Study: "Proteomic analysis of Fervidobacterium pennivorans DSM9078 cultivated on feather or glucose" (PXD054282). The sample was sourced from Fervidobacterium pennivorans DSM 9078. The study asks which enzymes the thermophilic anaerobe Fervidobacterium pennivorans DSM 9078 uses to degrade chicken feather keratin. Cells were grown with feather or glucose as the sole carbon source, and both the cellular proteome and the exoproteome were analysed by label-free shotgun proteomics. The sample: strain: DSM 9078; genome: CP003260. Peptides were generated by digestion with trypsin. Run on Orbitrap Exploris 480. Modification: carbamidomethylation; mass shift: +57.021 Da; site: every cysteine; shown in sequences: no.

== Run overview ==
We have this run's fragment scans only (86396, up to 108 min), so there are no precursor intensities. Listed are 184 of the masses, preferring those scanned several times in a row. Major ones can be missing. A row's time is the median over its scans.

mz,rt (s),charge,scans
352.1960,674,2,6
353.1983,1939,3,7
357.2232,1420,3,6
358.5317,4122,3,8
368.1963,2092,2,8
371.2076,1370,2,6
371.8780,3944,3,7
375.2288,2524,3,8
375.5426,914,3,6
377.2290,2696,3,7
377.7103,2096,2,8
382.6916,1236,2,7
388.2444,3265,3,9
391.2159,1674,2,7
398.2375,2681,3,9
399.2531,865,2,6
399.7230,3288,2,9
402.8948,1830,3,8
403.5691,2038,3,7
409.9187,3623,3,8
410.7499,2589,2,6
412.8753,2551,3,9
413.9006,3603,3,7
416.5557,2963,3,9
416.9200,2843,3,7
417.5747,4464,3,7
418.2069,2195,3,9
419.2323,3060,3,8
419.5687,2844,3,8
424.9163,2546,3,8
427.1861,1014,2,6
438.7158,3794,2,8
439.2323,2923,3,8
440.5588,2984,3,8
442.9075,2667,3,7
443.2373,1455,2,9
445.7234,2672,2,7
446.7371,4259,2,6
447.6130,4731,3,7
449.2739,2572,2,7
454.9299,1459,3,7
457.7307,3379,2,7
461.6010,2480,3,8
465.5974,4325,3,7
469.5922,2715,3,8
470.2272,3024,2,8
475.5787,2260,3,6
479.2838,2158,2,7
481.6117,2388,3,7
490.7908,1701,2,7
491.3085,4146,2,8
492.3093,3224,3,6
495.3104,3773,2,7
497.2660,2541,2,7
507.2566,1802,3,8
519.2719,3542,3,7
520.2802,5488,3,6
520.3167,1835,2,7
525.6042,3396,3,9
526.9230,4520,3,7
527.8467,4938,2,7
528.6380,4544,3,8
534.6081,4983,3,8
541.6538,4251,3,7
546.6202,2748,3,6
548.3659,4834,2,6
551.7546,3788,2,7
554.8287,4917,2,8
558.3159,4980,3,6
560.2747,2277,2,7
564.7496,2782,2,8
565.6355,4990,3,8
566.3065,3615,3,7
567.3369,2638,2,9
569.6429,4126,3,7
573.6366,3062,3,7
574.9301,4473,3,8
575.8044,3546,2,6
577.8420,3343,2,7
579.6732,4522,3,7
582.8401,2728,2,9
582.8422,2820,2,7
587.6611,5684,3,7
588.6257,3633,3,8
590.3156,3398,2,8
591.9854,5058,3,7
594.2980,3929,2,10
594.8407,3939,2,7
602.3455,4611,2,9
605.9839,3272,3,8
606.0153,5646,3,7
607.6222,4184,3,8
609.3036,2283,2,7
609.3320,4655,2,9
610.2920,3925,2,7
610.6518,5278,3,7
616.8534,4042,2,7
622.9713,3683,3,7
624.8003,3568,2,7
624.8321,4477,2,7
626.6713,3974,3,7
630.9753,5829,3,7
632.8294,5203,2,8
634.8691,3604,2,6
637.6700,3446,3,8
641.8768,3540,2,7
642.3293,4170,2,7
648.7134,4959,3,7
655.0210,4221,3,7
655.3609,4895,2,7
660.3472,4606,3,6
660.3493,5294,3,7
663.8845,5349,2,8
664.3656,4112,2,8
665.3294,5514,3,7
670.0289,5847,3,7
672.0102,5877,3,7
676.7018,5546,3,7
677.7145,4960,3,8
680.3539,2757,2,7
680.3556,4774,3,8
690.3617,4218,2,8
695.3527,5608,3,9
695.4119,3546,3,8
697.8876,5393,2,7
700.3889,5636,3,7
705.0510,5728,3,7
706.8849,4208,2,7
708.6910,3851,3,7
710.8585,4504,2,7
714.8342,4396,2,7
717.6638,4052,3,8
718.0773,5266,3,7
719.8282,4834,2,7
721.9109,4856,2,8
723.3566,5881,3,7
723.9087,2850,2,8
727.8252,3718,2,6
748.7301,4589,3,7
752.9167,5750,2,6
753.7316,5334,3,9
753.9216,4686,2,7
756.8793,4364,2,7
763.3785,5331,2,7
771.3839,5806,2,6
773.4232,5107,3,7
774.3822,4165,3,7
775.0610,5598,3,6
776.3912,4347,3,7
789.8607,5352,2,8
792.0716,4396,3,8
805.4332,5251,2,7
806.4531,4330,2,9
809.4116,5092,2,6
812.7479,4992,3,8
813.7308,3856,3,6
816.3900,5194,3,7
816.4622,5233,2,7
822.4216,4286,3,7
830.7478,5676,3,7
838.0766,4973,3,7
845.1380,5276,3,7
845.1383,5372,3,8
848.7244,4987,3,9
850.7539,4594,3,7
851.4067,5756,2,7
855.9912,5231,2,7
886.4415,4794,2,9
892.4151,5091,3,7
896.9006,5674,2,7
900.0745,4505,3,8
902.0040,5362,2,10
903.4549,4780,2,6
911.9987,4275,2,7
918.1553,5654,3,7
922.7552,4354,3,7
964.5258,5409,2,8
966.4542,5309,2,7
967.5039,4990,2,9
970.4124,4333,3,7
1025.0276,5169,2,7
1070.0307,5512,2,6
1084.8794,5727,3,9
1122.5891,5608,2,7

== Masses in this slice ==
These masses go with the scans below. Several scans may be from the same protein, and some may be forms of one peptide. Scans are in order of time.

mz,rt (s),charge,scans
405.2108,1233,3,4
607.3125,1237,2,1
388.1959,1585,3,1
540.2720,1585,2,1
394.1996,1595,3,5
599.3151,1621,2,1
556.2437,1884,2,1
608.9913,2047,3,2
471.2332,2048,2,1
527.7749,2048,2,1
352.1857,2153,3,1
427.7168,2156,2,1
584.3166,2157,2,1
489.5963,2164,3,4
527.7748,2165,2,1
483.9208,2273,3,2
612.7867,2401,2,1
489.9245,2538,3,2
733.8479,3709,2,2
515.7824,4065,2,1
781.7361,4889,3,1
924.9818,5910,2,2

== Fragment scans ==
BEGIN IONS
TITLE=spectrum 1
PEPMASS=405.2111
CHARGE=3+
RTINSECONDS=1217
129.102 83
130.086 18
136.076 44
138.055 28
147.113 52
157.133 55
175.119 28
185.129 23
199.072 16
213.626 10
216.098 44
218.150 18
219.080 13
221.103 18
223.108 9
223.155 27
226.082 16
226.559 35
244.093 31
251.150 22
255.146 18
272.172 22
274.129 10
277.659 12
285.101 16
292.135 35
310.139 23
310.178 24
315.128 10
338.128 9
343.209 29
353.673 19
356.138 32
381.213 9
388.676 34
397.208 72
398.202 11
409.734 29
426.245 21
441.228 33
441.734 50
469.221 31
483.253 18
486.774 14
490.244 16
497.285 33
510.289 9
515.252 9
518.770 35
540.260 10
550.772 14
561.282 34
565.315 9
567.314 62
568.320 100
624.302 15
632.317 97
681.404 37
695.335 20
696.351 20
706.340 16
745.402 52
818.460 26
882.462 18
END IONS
Explained peaks: y(1) 175.119, y(2) 272.172, y(3) 343.209, y(4) 490.244, y(5) 561.282, y(6) 632.317, y(7) 745.402, y(8) 882.462, y(8)++ 441.734, y(9)++ 515.252, y(10)++ 550.772, b(2) 185.129, b(4) 469.221, y(2)-NH3 255.146, y(4)-CH4SO 426.245, y(5)-CH4SO 497.285, y(6)-CH4SO 568.320, y(7)-CH4SO 681.404, y(8)-CH4SO 818.460, y(8)-CH4SO++ 409.734, y(9)-CH4SO++ 483.253, y(10)-CH4SO++ 518.770, a(2) 157.133, a(4) 441.228, int. AM[+15.9949]H 356.138
Shortlist: {"IAM[+15.9949]HIAAM[+15.9949]APR": "very strong"}
Source protein: Elongation factor Ts (tsf, H9UB54)

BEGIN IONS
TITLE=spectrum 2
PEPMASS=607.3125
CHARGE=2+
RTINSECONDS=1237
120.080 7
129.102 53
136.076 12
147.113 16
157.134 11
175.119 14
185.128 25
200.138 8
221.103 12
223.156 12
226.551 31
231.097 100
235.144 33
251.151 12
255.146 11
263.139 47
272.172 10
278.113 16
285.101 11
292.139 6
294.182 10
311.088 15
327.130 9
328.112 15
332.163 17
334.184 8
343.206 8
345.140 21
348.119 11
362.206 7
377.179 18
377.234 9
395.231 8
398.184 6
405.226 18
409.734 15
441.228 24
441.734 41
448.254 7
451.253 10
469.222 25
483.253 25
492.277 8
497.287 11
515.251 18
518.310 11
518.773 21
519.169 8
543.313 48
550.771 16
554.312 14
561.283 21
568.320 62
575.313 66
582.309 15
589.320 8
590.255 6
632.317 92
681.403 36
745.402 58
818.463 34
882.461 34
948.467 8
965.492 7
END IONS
The same neutral mass as scan 1, at another charge and at about the same time. The peaks in common include scan 1's y(3), y(5), y(6), y(7), y(8), y(8)++, y(9)++ and y(10)++.
Explained peaks: y(1) 175.119, y(2) 272.172, y(3) 343.206, y(5) 561.283, y(6) 632.317, y(7) 745.402, y(8) 882.461, y(8)++ 441.734, y(9)++ 515.251, y(10)++ 550.771, b(2) 185.128, b(3) 332.163, b(4) 469.222, b(5) 582.309, y(2)-NH3 255.146, y(6)-CH4SO 568.320, y(7)-CH4SO 681.403, y(8)-CH4SO 818.463, y(8)-CH4SO++ 409.734, y(9)-CH4SO 965.492, y(9)-CH4SO++ 483.253, y(10)-CH4SO++ 518.773, b(4)-CH4SO 405.226, b(5)-CH4SO 518.310, a(2) 157.134, a(4) 441.228, a(5) 554.312, parent-CH4SO++ 575.313, int. M[+15.9949]HI 398.184
Shortlist: {"IAM[+15.9949]HIAAM[+15.9949]APR": "very strong"}
Source protein: Elongation factor Ts (tsf, H9UB54)

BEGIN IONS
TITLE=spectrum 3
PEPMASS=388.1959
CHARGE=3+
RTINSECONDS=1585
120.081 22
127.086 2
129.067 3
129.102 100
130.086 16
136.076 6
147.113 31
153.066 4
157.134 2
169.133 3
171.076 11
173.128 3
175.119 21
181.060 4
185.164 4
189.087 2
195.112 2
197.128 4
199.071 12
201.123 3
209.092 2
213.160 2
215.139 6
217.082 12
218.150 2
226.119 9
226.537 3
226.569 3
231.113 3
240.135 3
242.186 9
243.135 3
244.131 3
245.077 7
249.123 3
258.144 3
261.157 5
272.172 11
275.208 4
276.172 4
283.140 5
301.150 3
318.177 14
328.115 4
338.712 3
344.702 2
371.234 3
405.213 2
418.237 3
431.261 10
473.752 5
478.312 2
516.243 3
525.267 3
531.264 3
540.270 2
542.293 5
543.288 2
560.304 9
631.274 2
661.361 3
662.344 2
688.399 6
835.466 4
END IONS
Explained peaks: y(1) 147.113, y(2) 261.157, y(3) 318.177, y(4) 431.261, y(5) 560.304, y(6) 688.399, y(6)++ 344.702, y(7) 835.466, y(7)++ 418.237, y(8)++ 473.752, y(9)++ 531.264, b(2) 217.082, b(3) 328.115, y(1)-H2O 129.102, y(1)-NH3 130.086, y(2)-NH3 244.131, y(3)-NH3 301.150, y(5)-H2O 542.293, b(2)-H2O 199.071, a(2) 189.087, int. FKE 405.213, int. E[-18.0106]FKE 516.243, immonium F 120.081
Shortlist: {"TDE[-18.0106]FKELGNK": "moderate", "T[-18.0106]DEFKELGNK": "very weak", "TD[-18.0106]EFKELGNK": "very weak"}
Same sequence; the site is what is uncertain.
Source protein: Elongation factor Ts (tsf, H9UB54)

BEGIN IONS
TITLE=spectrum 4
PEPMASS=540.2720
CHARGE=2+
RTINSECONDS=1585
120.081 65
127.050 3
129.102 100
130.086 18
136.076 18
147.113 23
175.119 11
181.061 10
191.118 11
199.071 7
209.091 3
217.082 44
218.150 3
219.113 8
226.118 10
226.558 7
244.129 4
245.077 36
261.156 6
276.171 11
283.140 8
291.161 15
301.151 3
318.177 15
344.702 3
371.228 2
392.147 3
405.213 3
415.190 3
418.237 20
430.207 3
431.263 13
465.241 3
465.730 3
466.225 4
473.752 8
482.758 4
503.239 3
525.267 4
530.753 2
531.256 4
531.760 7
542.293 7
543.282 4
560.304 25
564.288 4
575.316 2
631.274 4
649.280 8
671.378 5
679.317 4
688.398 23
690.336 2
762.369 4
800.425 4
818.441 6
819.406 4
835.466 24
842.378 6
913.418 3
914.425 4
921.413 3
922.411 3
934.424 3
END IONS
Explained peaks: y(1) 147.113, y(2) 261.156, y(3) 318.177, y(4) 431.263, y(5) 560.304, y(6) 688.398, y(6)++ 344.702, y(7) 835.466, y(7)++ 418.237, y(8)++ 482.758, b(2) 245.077, b(3) 392.147, b(5) 649.280, b(6) 762.369, y(1)-H2O 129.102, y(1)-NH3 130.086, y(2)-NH3 244.129, y(3)-NH3 301.151, y(5)-H2O 542.293, y(5)-NH3 543.282, y(6)-NH3 671.378, y(7)-NH3 818.441, y(8)-H2O++ 473.752, b(5)-H2O 631.274, a(2) 217.082, parent-NH3++ 531.760, int. FK 276.171, int. KEL 371.228, int. EFK 405.213, immonium F 120.081
Shortlist: {"DEFKELGNK": "very strong"}
Source protein: Elongation factor Ts (tsf, H9UB54)

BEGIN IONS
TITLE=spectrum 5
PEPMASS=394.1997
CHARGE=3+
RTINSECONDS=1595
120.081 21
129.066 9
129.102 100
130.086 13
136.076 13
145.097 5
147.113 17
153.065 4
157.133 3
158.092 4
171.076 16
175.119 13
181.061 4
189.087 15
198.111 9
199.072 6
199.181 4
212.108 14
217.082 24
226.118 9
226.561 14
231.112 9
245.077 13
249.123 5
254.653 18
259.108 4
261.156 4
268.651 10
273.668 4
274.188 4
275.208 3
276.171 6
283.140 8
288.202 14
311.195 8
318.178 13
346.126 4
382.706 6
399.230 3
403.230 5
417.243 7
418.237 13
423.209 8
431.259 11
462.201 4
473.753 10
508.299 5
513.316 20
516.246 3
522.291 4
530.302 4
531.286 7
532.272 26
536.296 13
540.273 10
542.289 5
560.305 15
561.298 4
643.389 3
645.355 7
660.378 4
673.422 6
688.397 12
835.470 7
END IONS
Compared with scan 4, this peptide measures about 101.05 Da heavier. Recurring here: scan 4's y(1), y(2), y(3), y(4), y(5), y(6), y(7) and y(7)++. Shifted by that mass: that scan's b(2) to 346.126 (b(3) here).
Explained peaks: y(1) 147.113, y(2) 261.156, y(3) 318.178, y(4) 431.259, y(5) 560.305, y(6) 688.397, y(7) 835.470, y(7)++ 418.237, y(9)++ 540.273, b(2) 217.082, b(3) 346.126, y(1)-H2O 129.102, y(1)-NH3 130.086, y(5)-H2O 542.289, y(8)-H2O++ 473.753, b(2)-H2O 199.072, b(7)-H2O++ 423.209, a(2) 189.087, immonium F 120.081
Shortlist: {"TDEFKELGNK": "very strong"}
Source protein: Elongation factor Ts (tsf, H9UB54)

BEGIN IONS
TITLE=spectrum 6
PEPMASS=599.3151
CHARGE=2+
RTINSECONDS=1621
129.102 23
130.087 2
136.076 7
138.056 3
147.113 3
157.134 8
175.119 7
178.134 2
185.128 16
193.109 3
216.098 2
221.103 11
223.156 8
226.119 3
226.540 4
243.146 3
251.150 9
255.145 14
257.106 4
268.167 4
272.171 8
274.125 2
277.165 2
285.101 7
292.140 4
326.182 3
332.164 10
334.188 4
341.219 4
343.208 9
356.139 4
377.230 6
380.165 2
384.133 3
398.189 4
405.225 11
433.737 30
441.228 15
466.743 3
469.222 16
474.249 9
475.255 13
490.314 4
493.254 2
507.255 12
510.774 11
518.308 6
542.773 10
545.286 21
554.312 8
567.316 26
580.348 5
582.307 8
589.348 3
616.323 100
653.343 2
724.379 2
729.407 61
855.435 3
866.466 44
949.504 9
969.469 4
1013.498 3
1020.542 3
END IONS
Compared with scan 2, this peptide measures about 15.99 Da lighter. The peaks in common include that scan's b(2), b(3), b(4), b(5), y(1), y(2) and y(3). Moved by the same mass, divided by the ion's charge: scan 2's y(5) to 545.286, y(6) to 616.323, y(7) to 729.407, y(8) to 866.466, y(8)++ to 433.737.
Explained peaks: y(1) 175.119, y(2) 272.171, y(3) 343.208, y(4) 474.249, y(5) 545.286, y(6) 616.323, y(7) 729.407, y(8) 866.466, y(8)++ 433.737, y(9) 1013.498, y(9)++ 507.255, y(10)++ 542.773, b(2) 185.128, b(3) 332.164, b(4) 469.222, b(5) 582.307, b(6) 653.343, b(7) 724.379, y(2)-NH3 255.145, y(3)-NH3 326.182, y(9)-CH4SO 949.504, y(9)-CH4SO++ 475.255, y(10)-CH4SO 1020.542, y(10)-CH4SO++ 510.774, b(3)-CH4SO 268.167, b(4)-CH4SO 405.225, b(5)-CH4SO 518.308, b(6)-CH4SO 589.348, a(2) 157.134, a(4) 441.228, a(5) 554.312, parent-CH4SO++ 567.316, int. HI-CO 223.156, int. HI 251.150, int. M[+15.9949]H-CO 257.106, int. M[+15.9949]H 285.101, int. AM[+15.9949]H 356.139
Shortlist: {"IAM[+15.9949]HIAAMAPR": "very strong"}
Source protein: Elongation factor Ts (tsf, H9UB54)

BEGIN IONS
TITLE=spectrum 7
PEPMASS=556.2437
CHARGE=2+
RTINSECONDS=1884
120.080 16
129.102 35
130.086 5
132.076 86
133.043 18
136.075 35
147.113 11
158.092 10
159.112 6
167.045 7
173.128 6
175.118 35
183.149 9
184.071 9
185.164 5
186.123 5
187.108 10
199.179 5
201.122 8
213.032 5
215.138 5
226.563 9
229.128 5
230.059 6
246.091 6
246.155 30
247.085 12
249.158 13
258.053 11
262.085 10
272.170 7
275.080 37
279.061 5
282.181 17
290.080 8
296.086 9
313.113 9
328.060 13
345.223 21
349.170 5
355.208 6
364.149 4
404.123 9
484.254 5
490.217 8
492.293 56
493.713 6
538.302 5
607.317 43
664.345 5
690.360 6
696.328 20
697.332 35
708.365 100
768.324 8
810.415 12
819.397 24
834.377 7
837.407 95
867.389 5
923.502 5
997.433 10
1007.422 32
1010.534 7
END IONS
Explained peaks: y(1) 175.118, y(2) 246.155, y(3) 345.223, y(4) 492.293, y(5) 607.317, y(6) 708.365, y(7) 837.407, y(8) 997.433, b(2) 275.080, b(3) 404.123, y(1)-NH3 158.092, y(2)-NH3 229.128, y(6)-H2O 690.360, y(7)-H2O 819.397, y(8)-H2O++ 490.217, b(2)-NH3 258.053, a(2) 247.085, int. CE-CO 262.085, int. CE 290.080, int. TDF 364.149, immonium F 120.080, immonium C(cam) 133.043
Shortlist: {"NCETDFVAR": "very strong"}
Source protein: Elongation factor Ts (tsf, H9UB54)

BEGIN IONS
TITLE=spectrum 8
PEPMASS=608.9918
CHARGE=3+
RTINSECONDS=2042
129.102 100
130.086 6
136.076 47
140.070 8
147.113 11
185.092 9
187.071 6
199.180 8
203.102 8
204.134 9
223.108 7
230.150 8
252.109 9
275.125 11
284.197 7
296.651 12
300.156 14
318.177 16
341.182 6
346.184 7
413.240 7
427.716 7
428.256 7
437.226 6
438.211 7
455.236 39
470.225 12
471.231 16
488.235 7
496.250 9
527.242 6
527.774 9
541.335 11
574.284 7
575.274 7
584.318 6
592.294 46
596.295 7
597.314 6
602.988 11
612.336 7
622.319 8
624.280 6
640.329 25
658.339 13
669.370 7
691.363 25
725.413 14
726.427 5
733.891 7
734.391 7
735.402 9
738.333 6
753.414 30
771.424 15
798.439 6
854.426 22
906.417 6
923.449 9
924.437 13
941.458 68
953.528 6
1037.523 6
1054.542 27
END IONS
Explained peaks: y(1) 147.113, y(2) 204.134, y(3) 318.177, y(4) 455.236, y(5) 592.294, y(5)++ 296.651, y(6) 691.363, y(6)++ 346.184, y(7) 854.426, y(7)++ 427.716, y(8) 941.458, y(8)++ 471.231, y(9) 1054.542, y(9)++ 527.774, y(10)++ 584.318, y(12)++ 669.370, y(13)++ 733.891, b(4) 488.235, b(6) 658.339, b(7) 771.424, y(1)-H2O 129.102, y(1)-NH3 130.086, y(4)-H2O 437.226, y(4)-NH3 438.211, y(5)-NH3 575.274, y(8)-H2O 923.449, y(8)-NH3 924.437, y(9)-NH3 1037.523, b(3)-H2O 341.182, b(4)-H2O 470.225, b(5)-H2O 527.242, b(6)-H2O 640.329, b(7)-H2O 753.414, b(9)-H2O 953.528, a(2) 203.102, parent-H2O+++ 602.988, int. EG 187.071, int. TK 230.150, int. HN 252.109, int. HH 275.125, int. GLI 284.197, int. EGL 300.156, int. EGLI 413.240, immonium Y 136.076, y(13)++ 13C 734.391
Shortlist: {"ETKEGLIISYVHHNGK": "very strong"}
Source protein: Elongation factor Ts (tsf, H9UB54)

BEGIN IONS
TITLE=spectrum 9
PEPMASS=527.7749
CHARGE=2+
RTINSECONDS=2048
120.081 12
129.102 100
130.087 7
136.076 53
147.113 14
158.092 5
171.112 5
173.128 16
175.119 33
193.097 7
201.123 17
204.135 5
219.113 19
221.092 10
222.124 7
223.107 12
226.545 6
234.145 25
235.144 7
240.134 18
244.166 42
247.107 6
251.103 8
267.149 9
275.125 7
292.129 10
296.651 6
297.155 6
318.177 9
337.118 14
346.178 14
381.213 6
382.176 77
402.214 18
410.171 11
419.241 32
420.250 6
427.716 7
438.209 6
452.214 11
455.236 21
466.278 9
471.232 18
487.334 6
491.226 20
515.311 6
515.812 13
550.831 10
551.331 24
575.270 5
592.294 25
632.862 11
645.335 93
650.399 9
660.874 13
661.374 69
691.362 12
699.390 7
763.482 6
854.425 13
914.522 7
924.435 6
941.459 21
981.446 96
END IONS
Compared with scan 8, this peptide measures about 770.42 Da lighter. The peaks in common include that scan's y(4), y(5), y(5)++, y(6), y(7), y(7)++, y(8) and y(8)++.
Explained peaks: y(1) 147.113, y(2) 204.135, y(3) 318.177, y(4) 455.236, y(5) 592.294, y(5)++ 296.651, y(6) 691.362, y(7) 854.425, y(7)++ 427.716, y(8) 941.459, y(8)++ 471.232, b(2) 201.123, y(1)-H2O 129.102, y(1)-NH3 130.087, y(4)-NH3 438.209, y(5)-NH3 575.270, y(8)-NH3 924.435, b(3)-H2O 346.178, a(2) 173.128, immonium Y 136.076
Shortlist: {"ISYVHHNGK": "very strong"}
Source protein: Elongation factor Ts (tsf, H9UB54)

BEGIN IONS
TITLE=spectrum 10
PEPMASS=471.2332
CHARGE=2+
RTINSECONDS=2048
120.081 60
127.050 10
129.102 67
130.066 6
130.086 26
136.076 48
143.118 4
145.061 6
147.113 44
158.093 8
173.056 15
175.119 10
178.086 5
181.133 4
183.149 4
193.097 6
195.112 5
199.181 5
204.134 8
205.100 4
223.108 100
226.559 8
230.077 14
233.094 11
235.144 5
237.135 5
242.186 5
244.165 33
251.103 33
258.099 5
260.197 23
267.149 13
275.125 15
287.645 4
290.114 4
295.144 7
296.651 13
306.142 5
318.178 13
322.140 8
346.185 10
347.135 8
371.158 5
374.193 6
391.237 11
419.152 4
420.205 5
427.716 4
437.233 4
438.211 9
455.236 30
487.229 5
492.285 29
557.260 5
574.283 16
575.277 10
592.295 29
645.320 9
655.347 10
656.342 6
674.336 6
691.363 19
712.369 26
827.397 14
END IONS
Against scan 9, this peptide measures about 113.08 Da lighter. Shared peaks include that scan's y(1), y(2), y(3), y(4), y(5), y(5)++, y(6) and y(7)++.
Explained peaks: y(1) 147.113, y(2) 204.134, y(3) 318.178, y(4) 455.236, y(5) 592.295, y(5)++ 296.651, y(6) 691.363, y(6)++ 346.185, y(7)++ 427.716, b(2) 251.103, b(4) 487.229, y(1)-H2O 129.102, y(1)-NH3 130.086, y(4)-NH3 438.211, y(6)-NH3 674.336, b(2)-H2O 233.094, a(2) 223.108, int. VH 237.135, int. HH 275.125, int. VHH 374.193, immonium Y 136.076
Shortlist: {"SYVHHNGK": "very strong"}
Source protein: Elongation factor Ts (tsf, H9UB54)

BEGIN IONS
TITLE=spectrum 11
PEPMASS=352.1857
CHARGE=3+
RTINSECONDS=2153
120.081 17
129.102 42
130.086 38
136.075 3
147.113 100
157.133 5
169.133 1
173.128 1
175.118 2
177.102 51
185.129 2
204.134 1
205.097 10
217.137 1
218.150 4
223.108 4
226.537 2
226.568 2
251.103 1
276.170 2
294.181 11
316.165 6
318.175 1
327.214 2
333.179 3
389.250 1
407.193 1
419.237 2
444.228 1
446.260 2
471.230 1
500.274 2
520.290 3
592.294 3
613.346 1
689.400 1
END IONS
Same neutral mass as scan 9, in a different charge state, but 2 min later. The peaks in common include scan 9's y(1), y(2), y(3), y(5) and y(8)++.
Explained peaks: y(1) 147.113, y(2) 204.134, y(3) 318.175, y(5) 592.294, y(8)++ 471.230, y(1)-H2O 129.102, y(1)-NH3 130.086, a(2) 173.128, int. SY-CO 223.108, int. SY 251.103, immonium Y 136.075
Shortlist: {"ISYVHHNGK": "very strong"}
Source protein: Elongation factor Ts (tsf, H9UB54)

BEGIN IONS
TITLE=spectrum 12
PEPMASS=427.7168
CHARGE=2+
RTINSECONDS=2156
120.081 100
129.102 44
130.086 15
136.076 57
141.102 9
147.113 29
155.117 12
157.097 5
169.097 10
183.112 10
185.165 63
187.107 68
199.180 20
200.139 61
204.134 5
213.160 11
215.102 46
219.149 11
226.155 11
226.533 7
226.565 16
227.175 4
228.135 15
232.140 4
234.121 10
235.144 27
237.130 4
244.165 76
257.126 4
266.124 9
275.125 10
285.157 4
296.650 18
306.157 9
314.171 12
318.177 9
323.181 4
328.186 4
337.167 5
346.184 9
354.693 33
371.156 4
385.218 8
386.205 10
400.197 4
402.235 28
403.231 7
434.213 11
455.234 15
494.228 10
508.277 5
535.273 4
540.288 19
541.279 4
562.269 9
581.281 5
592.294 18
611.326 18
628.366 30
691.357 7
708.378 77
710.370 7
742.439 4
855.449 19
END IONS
Against scan 10, the neutral mass is about 87.03 Da lighter. Shared peaks include scan 10's y(1), y(2), y(3), y(4), y(5), y(5)++, y(6) and y(6)++. Shifted by that mass: scan 10's b(4) to 400.197 (b(3) here).
Explained peaks: y(1) 147.113, y(2) 204.134, y(3) 318.177, y(4) 455.234, y(5) 592.294, y(5)++ 296.650, y(6) 691.357, y(6)++ 346.184, b(3) 400.197, y(1)-H2O 129.102, y(1)-NH3 130.086, y(2)-NH3 187.107, a(2) 235.144, immonium Y 136.076
Shortlist: {"YVHHNGK": "very strong"}
Source protein: Elongation factor Ts (tsf, H9UB54)

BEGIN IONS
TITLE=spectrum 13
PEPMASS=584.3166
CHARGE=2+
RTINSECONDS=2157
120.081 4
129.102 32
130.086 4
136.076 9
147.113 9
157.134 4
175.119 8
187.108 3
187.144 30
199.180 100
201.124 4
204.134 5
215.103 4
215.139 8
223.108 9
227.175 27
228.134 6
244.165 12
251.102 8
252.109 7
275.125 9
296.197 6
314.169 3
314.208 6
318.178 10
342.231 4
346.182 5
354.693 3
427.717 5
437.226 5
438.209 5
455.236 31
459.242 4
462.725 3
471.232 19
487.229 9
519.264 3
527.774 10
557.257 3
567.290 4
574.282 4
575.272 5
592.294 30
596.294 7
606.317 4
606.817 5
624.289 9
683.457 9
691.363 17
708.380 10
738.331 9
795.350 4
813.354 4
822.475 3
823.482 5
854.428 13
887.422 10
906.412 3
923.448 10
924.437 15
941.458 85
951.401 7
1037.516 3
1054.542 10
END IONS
Relative to scan 11, the neutral mass is about 113.08 Da heavier. Recurring here: that scan's y(1), y(2), y(3), y(5) and y(8)++.
Explained peaks: y(1) 147.113, y(2) 204.134, y(3) 318.178, y(4) 455.236, y(5) 592.294, y(6) 691.363, y(6)++ 346.182, y(7) 854.428, y(7)++ 427.717, y(8) 941.458, y(8)++ 471.232, y(9) 1054.542, y(9)++ 527.774, b(2) 227.175, b(3) 314.208, y(1)-H2O 129.102, y(1)-NH3 130.086, y(2)-NH3 187.108, y(4)-H2O 437.226, y(4)-NH3 438.209, y(5)-NH3 575.272, y(8)-H2O 923.448, y(8)-NH3 924.437, y(9)-NH3 1037.516, y(9)-NH3++ 519.264, b(3)-H2O 296.197, a(2) 199.180, int. IS 201.124, int. SY-CO 223.108, int. SY 251.102, int. HN 252.109, int. HH 275.125, int. SYVH 487.229, immonium Y 136.076
Shortlist: {"IISYVHHNGK": "very strong"}
Source protein: Elongation factor Ts (tsf, H9UB54)

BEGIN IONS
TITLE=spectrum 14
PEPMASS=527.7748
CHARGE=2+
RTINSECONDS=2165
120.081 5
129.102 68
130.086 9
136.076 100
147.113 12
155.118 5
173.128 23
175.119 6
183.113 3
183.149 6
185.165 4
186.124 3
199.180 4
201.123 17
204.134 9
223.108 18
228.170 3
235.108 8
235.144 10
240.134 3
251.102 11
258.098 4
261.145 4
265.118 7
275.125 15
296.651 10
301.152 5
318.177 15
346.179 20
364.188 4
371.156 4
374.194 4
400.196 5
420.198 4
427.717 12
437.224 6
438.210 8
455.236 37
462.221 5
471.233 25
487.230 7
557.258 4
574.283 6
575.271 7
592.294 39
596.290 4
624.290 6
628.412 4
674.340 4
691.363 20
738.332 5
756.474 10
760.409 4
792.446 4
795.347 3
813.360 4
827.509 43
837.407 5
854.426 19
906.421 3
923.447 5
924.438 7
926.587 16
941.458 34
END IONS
The same precursor as scan 9, but 2 min later. The peaks in common include that scan's y(4), y(5), y(5)++, y(6), y(7), y(7)++, y(8) and y(8)++.
Explained peaks: y(1) 147.113, y(2) 204.134, y(3) 318.177, y(4) 455.236, y(5) 592.294, y(5)++ 296.651, y(6) 691.363, y(7) 854.426, y(7)++ 427.717, y(8) 941.458, y(8)++ 471.233, b(2) 201.123, b(3) 364.188, y(1)-H2O 129.102, y(1)-NH3 130.086, y(2)-H2O 186.124, y(3)-NH3 301.152, y(4)-H2O 437.224, y(4)-NH3 438.210, y(5)-NH3 575.271, y(6)-NH3 674.340, y(7)-NH3 837.407, y(8)-H2O 923.447, y(8)-NH3 924.438, b(2)-H2O 183.113, a(2) 173.128, int. SY-CO 223.108, int. SY 251.102, int. HH 275.125, int. VHH 374.194, int. YVH 400.196, int. SYVH 487.230, immonium Y 136.076
Shortlist: {"ISYVHHNGK": "very strong"}
Source protein: Elongation factor Ts (tsf, H9UB54)

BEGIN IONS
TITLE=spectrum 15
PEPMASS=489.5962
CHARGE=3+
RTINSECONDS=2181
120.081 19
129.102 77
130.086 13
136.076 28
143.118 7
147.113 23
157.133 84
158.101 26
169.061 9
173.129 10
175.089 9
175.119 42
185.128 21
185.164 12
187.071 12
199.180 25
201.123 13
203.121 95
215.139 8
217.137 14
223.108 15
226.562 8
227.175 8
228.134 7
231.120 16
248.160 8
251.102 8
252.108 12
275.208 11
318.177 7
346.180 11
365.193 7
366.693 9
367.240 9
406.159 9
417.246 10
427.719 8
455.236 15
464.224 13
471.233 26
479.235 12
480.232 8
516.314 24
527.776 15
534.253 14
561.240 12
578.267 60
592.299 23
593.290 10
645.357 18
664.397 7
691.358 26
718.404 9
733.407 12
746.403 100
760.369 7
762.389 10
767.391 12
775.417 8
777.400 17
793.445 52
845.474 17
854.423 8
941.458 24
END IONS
Against scan 13, the neutral mass is about 299.15 Da heavier. Shared peaks include that scan's y(4), y(5), y(6), y(7), y(7)++, y(8), y(8)++ and y(9)++.
Explained peaks: y(1) 147.113, y(3) 318.177, y(4) 455.236, y(5) 592.299, y(6) 691.358, y(7) 854.423, y(7)++ 427.719, y(8) 941.458, y(8)++ 471.233, y(9)++ 527.776, b(2) 187.071, y(1)-H2O 129.102, y(1)-NH3 130.086, b(2)-H2O 169.061, immonium Y 136.076
Shortlist: {"EGLIISYVHHNGK": "very strong"}
Source protein: Elongation factor Ts (tsf, H9UB54)
Looks chimeric with: MVTEVIER, 2+, precursor 488.76. Ions: y(1) 175.119, y(3) 417.246, y(4) 516.314, y(5) 645.357, y(6) 746.403, y(7) 845.474

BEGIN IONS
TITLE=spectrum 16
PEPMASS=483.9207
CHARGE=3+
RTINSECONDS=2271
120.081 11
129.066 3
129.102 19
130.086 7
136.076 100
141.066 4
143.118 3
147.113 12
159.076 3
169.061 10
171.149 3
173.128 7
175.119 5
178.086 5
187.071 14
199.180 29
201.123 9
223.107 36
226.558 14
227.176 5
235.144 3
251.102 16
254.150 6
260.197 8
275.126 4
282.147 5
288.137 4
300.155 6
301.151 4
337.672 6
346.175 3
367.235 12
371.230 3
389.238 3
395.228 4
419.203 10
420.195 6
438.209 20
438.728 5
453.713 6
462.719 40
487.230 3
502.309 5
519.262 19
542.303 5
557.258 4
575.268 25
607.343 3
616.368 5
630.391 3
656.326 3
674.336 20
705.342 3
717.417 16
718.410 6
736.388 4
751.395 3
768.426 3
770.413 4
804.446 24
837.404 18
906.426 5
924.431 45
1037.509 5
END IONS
Compared with scan 15, this peptide measures about 17.03 Da lighter. Shared peaks include that scan's b(2) and y(1). Moved by the same mass: scan 15's y(3) to 301.151, y(4) to 438.209, y(5) to 575.268, y(6) to 674.336, y(7) to 837.404.
Explained peaks: y(1) 147.113, y(3) 301.151, y(4) 438.209, y(5) 575.268, y(5)++ 288.137, y(6) 674.336, y(6)++ 337.672, y(7) 837.404, y(7)++ 419.203, y(8) 924.431, y(8)++ 462.719, y(9) 1037.509, y(9)++ 519.262, b(2) 187.071, b(3) 300.155, y(1)-H2O 129.102, y(1)-NH3 130.086, y(4)-H2O 420.195, y(8)-H2O 906.426, y(8)-H2O++ 453.713, b(2)-H2O 169.061, b(3)-H2O 282.147, b(4)-H2O 395.228, a(2) 159.076, int. IS-CO 173.128, int. LI-CO 199.180, int. IS 201.123, int. SY-CO 223.107, int. LI 227.176, int. SY 251.102, int. HH 275.126, int. SYVH 487.230, immonium Y 136.076
Shortlist: {"EGLIISYVHHN[-17.0265]GK": "moderate"}
Source protein: Elongation factor Ts (tsf, H9UB54), if the peptide is right

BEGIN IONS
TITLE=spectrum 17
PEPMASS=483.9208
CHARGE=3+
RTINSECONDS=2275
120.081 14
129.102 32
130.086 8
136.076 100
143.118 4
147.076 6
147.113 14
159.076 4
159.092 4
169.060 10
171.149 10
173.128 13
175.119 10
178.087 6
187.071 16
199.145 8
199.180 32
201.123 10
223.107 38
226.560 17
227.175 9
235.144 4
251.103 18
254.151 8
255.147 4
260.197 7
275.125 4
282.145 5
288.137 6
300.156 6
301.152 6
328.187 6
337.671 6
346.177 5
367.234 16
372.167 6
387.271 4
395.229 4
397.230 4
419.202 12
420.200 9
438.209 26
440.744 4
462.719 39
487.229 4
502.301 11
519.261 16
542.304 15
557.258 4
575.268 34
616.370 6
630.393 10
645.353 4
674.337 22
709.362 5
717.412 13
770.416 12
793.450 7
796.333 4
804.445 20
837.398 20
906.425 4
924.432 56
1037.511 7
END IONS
Against scan 15, this peptide measures about 17.03 Da lighter. Recurring here: that scan's b(2) and y(1). Shifted by that mass: that scan's y(3) to 301.152, y(4) to 438.209, y(5) to 575.268, y(6) to 674.337, y(7) to 837.398.
Explained peaks: y(1) 147.113, y(3) 301.152, y(4) 438.209, y(5) 575.268, y(5)++ 288.137, y(6) 674.337, y(6)++ 337.671, y(7) 837.398, y(7)++ 419.202, y(8) 924.432, y(8)++ 462.719, y(9) 1037.511, y(9)++ 519.261, b(2) 187.071, b(3) 300.156, y(1)-H2O 129.102, y(1)-NH3 130.086, y(4)-H2O 420.200, y(8)-H2O 906.425, b(2)-H2O 169.060, b(3)-H2O 282.145, b(4)-H2O 395.229, a(2) 159.076, int. IS-CO 173.128, int. LI-CO 199.180, int. IS 201.123, int. SY-CO 223.107, int. LI 227.175, int. SY 251.103, int. HH 275.125, int. SYVH 487.229, immonium Y 136.076
Shortlist: {"EGLIISYVHHN[-17.0265]GK": "moderate"}
Source protein: Elongation factor Ts (tsf, H9UB54), if the peptide is right

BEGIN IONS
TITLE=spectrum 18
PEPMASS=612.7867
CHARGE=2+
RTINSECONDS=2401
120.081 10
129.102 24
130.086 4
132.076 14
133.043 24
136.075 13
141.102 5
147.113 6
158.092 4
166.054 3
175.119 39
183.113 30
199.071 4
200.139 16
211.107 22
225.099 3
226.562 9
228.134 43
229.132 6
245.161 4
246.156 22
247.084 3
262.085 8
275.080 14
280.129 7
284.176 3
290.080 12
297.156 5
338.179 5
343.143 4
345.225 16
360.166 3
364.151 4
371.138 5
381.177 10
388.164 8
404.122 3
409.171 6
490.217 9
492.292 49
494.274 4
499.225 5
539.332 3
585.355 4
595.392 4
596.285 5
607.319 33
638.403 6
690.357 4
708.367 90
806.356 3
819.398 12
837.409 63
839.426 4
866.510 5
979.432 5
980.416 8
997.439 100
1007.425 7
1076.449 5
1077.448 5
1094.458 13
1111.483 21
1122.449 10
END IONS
Compared with scan 7, this peptide measures about 113.09 Da heavier. Recurring here: scan 7's y(1), y(2), y(3), y(4), y(5), y(6), y(7) and y(8). Moved by the same mass: that scan's b(2) to 388.164 (b(3) here).
Explained peaks: y(1) 175.119, y(2) 246.156, y(3) 345.225, y(4) 492.292, y(5) 607.319, y(6) 708.367, y(7) 837.409, y(8) 997.439, y(8)++ 499.225, y(9) 1111.483, b(2) 228.134, b(3) 388.164, y(1)-NH3 158.092, y(2)-NH3 229.132, y(6)-H2O 690.357, y(7)-H2O 819.398, y(8)-NH3 980.416, y(8)-H2O++ 490.217, y(9)-NH3 1094.458, b(2)-NH3 211.107, b(3)-NH3 371.138, a(2) 200.139, a(3) 360.166, int. NC-CO 247.084, int. CE-CO 262.085, int. NC 275.080, int. CE 290.080, int. TDF 364.151, int. NCE 404.122, immonium F 120.081, immonium C(cam) 133.043
Shortlist: {"LNCETDFVAR": "very strong"}
Source protein: Elongation factor Ts (tsf, H9UB54)

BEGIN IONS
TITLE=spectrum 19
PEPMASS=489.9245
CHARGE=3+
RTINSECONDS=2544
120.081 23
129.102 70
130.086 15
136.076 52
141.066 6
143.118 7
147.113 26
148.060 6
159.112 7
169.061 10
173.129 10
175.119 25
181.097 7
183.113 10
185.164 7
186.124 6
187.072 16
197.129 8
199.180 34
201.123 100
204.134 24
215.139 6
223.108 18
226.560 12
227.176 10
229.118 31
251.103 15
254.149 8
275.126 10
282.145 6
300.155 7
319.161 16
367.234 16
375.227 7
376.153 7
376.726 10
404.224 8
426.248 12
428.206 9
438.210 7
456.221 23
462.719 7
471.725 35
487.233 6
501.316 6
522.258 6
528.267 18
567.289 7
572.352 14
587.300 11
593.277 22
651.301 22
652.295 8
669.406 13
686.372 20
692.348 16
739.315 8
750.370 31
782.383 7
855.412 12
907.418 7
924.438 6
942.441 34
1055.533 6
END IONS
Against scan 15, the neutral mass is about 0.98 Da heavier. Shared peaks include that scan's b(2) and y(1). Shifted by that mass: that scan's y(3) to 319.161, y(4) to 456.221, y(5) to 593.277, y(6) to 692.348, y(7) to 855.412.
Explained peaks: y(1) 147.113, y(2) 204.134, y(3) 319.161, y(4) 456.221, y(5) 593.277, y(6) 692.348, y(7) 855.412, y(7)++ 428.206, y(8) 942.441, y(8)++ 471.725, y(9) 1055.533, y(9)++ 528.267, b(2) 187.072, b(3) 300.155, y(1)-H2O 129.102, y(1)-NH3 130.086, y(2)-H2O 186.124, y(4)-H2O 438.210, y(8)-H2O 924.438, y(8)-H2O++ 462.719, b(2)-H2O 169.061, b(3)-H2O 282.145, int. SYVH 487.233, immonium Y 136.076
Shortlist: {"EGLIISYVHHN[+0.9840]GK": "very strong"}
Source protein: Elongation factor Ts (tsf, H9UB54)

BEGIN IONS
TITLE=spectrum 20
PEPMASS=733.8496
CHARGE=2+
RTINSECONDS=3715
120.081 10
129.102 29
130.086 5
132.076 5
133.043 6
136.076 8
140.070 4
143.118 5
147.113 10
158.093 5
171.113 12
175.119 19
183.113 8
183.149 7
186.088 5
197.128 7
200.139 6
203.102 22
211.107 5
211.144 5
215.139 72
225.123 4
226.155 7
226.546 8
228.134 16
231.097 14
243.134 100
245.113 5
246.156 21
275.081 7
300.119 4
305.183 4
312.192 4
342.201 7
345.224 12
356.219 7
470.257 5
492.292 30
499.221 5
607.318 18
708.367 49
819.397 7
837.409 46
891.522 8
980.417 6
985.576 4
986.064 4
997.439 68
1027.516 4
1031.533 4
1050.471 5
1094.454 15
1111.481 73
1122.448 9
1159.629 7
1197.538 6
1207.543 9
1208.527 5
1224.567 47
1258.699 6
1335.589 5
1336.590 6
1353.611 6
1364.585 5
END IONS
Against scan 18, the neutral mass is about 242.13 Da heavier. The peaks in common include scan 18's y(3), y(4), y(5), y(6), y(7), y(8), y(8)++ and y(9). Shifted by that mass: scan 18's b(2) to 470.257 (b(4) here).
Explained peaks: y(1) 175.119, y(2) 246.156, y(3) 345.224, y(4) 492.292, y(5) 607.318, y(6) 708.367, y(7) 837.409, y(8) 997.439, y(8)++ 499.221, y(9) 1111.481, y(10) 1224.567, y(11) 1353.611, b(2) 243.134, b(3) 356.219, b(4) 470.257, y(1)-NH3 158.093, y(7)-H2O 819.397, y(8)-NH3 980.417, y(9)-NH3 1094.454, y(10)-NH3 1207.543, y(11)-H2O 1335.589, y(11)-NH3 1336.590, b(2)-H2O 225.123, a(2) 215.139, int. VA-CO 143.118, int. VA 171.113, int. LN-CO 200.139, int. ET-CO 203.102, int. LN 228.134, int. ET 231.097, int. NC 275.081, immonium F 120.081, immonium C(cam) 133.043
Shortlist: {"LELNCETDFVAR": "very strong"}
Source protein: Elongation factor Ts (tsf, H9UB54)

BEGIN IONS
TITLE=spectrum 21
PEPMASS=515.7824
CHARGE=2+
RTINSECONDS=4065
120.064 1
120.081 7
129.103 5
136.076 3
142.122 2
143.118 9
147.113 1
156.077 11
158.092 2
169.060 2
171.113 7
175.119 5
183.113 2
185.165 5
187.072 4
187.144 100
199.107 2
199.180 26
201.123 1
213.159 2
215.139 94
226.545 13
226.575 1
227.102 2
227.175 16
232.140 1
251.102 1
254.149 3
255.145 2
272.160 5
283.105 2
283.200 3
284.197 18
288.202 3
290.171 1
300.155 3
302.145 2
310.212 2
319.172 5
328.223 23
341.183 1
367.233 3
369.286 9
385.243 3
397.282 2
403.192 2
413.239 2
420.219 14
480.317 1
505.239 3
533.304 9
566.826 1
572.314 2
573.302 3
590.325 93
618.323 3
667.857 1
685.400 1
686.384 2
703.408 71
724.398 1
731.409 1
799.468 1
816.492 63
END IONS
Compared with scan 15, the neutral mass is about 436.22 Da lighter. Shared peaks include that scan's b(2). Moved by the same mass: scan 15's y(5) to 156.077 (y(1) here), y(6) to 255.145 (y(2) here), y(8) to 505.239 (y(4) here).
Explained peaks: y(1) 156.077, y(2) 255.145, y(4) 505.239, y(5) 618.323, y(6) 731.409, b(2) 187.072, b(3) 300.155, b(4) 413.239, b(2)-H2O 169.060, a(3) 272.160, a(4) 385.243, immonium Y 136.076
Shortlist: {"EGLIISYVH": "moderate"}
Source protein: Elongation factor Ts (tsf, H9UB54), if the peptide is right

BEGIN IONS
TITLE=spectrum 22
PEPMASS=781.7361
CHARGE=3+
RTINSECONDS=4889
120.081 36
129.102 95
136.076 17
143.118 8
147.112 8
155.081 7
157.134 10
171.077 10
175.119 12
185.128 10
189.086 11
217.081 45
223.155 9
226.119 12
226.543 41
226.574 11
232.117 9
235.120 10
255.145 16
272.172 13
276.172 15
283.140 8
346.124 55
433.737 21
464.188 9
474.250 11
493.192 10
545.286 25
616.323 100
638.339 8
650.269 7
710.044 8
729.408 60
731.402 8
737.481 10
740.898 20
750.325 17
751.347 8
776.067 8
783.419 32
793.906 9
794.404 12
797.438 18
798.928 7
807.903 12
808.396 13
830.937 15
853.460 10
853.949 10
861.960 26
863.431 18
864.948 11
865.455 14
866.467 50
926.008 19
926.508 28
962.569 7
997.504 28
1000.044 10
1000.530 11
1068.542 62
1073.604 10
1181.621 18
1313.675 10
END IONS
Relative to scan 6, this peptide measures about 1145.57 Da heavier. The peaks in common include scan 6's y(1), y(2), y(4), y(5), y(6), y(7), y(8) and y(8)++.
Explained peaks: y(1) 175.119, y(2) 272.172, y(4) 474.250, y(5) 545.286, y(6) 616.323, y(7) 729.408, y(8) 866.467, y(8)++ 433.737, y(9) 997.504, y(10) 1068.542, y(11) 1181.621, y(14)++ 740.898, y(15)++ 797.438, y(16)++ 861.960, y(17)++ 926.008, b(2) 217.081, b(3) 346.124, b(4) 493.192, b(6) 750.325, b(14)++ 807.903, y(2)-NH3 255.145, a(2) 189.086, parent-NH3+++ 776.067, int. IA-CO 157.134, int. IA 185.128, int. FK 276.172, immonium F 120.081, y(17)++ 13C 926.508
Shortlist: {"TDEFKELGNKIAMHIAAMAPR": "very strong"}
Source protein: Elongation factor Ts (tsf, H9UB54)

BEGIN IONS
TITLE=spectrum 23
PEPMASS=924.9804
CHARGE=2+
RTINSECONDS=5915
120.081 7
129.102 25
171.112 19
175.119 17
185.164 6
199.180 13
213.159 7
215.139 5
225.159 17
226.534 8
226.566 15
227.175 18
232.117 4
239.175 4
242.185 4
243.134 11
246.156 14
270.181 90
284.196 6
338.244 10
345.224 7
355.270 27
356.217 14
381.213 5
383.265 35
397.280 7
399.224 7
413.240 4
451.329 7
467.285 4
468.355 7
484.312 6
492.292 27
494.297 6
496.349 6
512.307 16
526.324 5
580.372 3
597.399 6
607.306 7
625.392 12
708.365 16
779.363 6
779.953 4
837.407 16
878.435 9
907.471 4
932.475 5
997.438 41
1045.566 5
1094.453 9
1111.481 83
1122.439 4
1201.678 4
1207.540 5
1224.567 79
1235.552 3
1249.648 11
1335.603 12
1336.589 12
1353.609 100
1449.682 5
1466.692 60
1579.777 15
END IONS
Relative to scan 20, this peptide measures about 382.26 Da heavier. The peaks in common include scan 20's y(3), y(4), y(6), y(7), y(8), y(9), y(10) and y(11). Moved by the same mass: that scan's b(2) to 625.392 (b(6) here).
Explained peaks: y(1) 175.119, y(2) 246.156, y(3) 345.224, y(4) 492.292, y(6) 708.365, y(7) 837.407, y(8) 997.438, y(9) 1111.481, y(10) 1224.567, y(11) 1353.609, y(12) 1466.692, y(13) 1579.777, b(2) 171.112, b(3) 270.181, b(4) 383.265, b(5) 496.349, b(6) 625.392, y(9)-NH3 1094.453, y(10)-NH3 1207.540, y(11)-H2O 1335.603, y(11)-NH3 1336.589, a(3) 242.185, a(4) 355.270, a(5) 468.355, a(6) 597.399, int. VL-CO 185.164, int. LL-CO 199.180, int. VL 213.159, int. LE-CO 215.139, int. LL 227.175, int. LE 243.134, int. LLE 356.217, immonium F 120.081
Shortlist: {"IGVLLELNCETDFVAR": "very strong"}
Source protein: Elongation factor Ts (tsf, H9UB54)

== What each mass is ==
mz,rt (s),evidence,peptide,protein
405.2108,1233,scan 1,IAM[+15.9949]HIAAM[+15.9949]APR,tsf
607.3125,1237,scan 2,IAM[+15.9949]HIAAM[+15.9949]APR,tsf
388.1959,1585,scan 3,TDE[-18.0106]FKELGNK (site uncertain),tsf
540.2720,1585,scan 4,DEFKELGNK,tsf
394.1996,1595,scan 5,TDEFKELGNK,tsf
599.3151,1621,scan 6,IAM[+15.9949]HIAAMAPR,tsf
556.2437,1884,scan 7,NCETDFVAR,tsf
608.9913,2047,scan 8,ETKEGLIISYVHHNGK,tsf
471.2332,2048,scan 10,SYVHHNGK,tsf
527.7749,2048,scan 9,ISYVHHNGK,tsf
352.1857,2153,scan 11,ISYVHHNGK,tsf
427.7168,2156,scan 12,YVHHNGK,tsf
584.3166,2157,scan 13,IISYVHHNGK,tsf
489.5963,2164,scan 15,EGLIISYVHHNGK,tsf
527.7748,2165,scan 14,ISYVHHNGK,tsf
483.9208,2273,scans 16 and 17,EGLIISYVHHN[-17.0265]GK (uncertain),"tsf, if the peptide is right"
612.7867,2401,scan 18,LNCETDFVAR,tsf
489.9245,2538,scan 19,EGLIISYVHHN[+0.9840]GK,tsf
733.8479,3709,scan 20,LELNCETDFVAR,tsf
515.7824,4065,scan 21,EGLIISYVH (uncertain),"tsf, if the peptide is right"
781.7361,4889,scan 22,TDEFKELGNKIAMHIAAMAPR,tsf
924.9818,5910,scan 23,IGVLLELNCETDFVAR,tsf

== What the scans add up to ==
- Scans 1, 2, 3, 4, 5, 6, 7, 8, 9, 10, 11, 12, 13, 14, 15, 18, 19, 20, 22 and 23: 14 peptides of Elongation factor Ts (tsf, H9UB54). These scans cover residues 55-107 of its 197 residues. Scans 16, 17 and 21 may belong here too.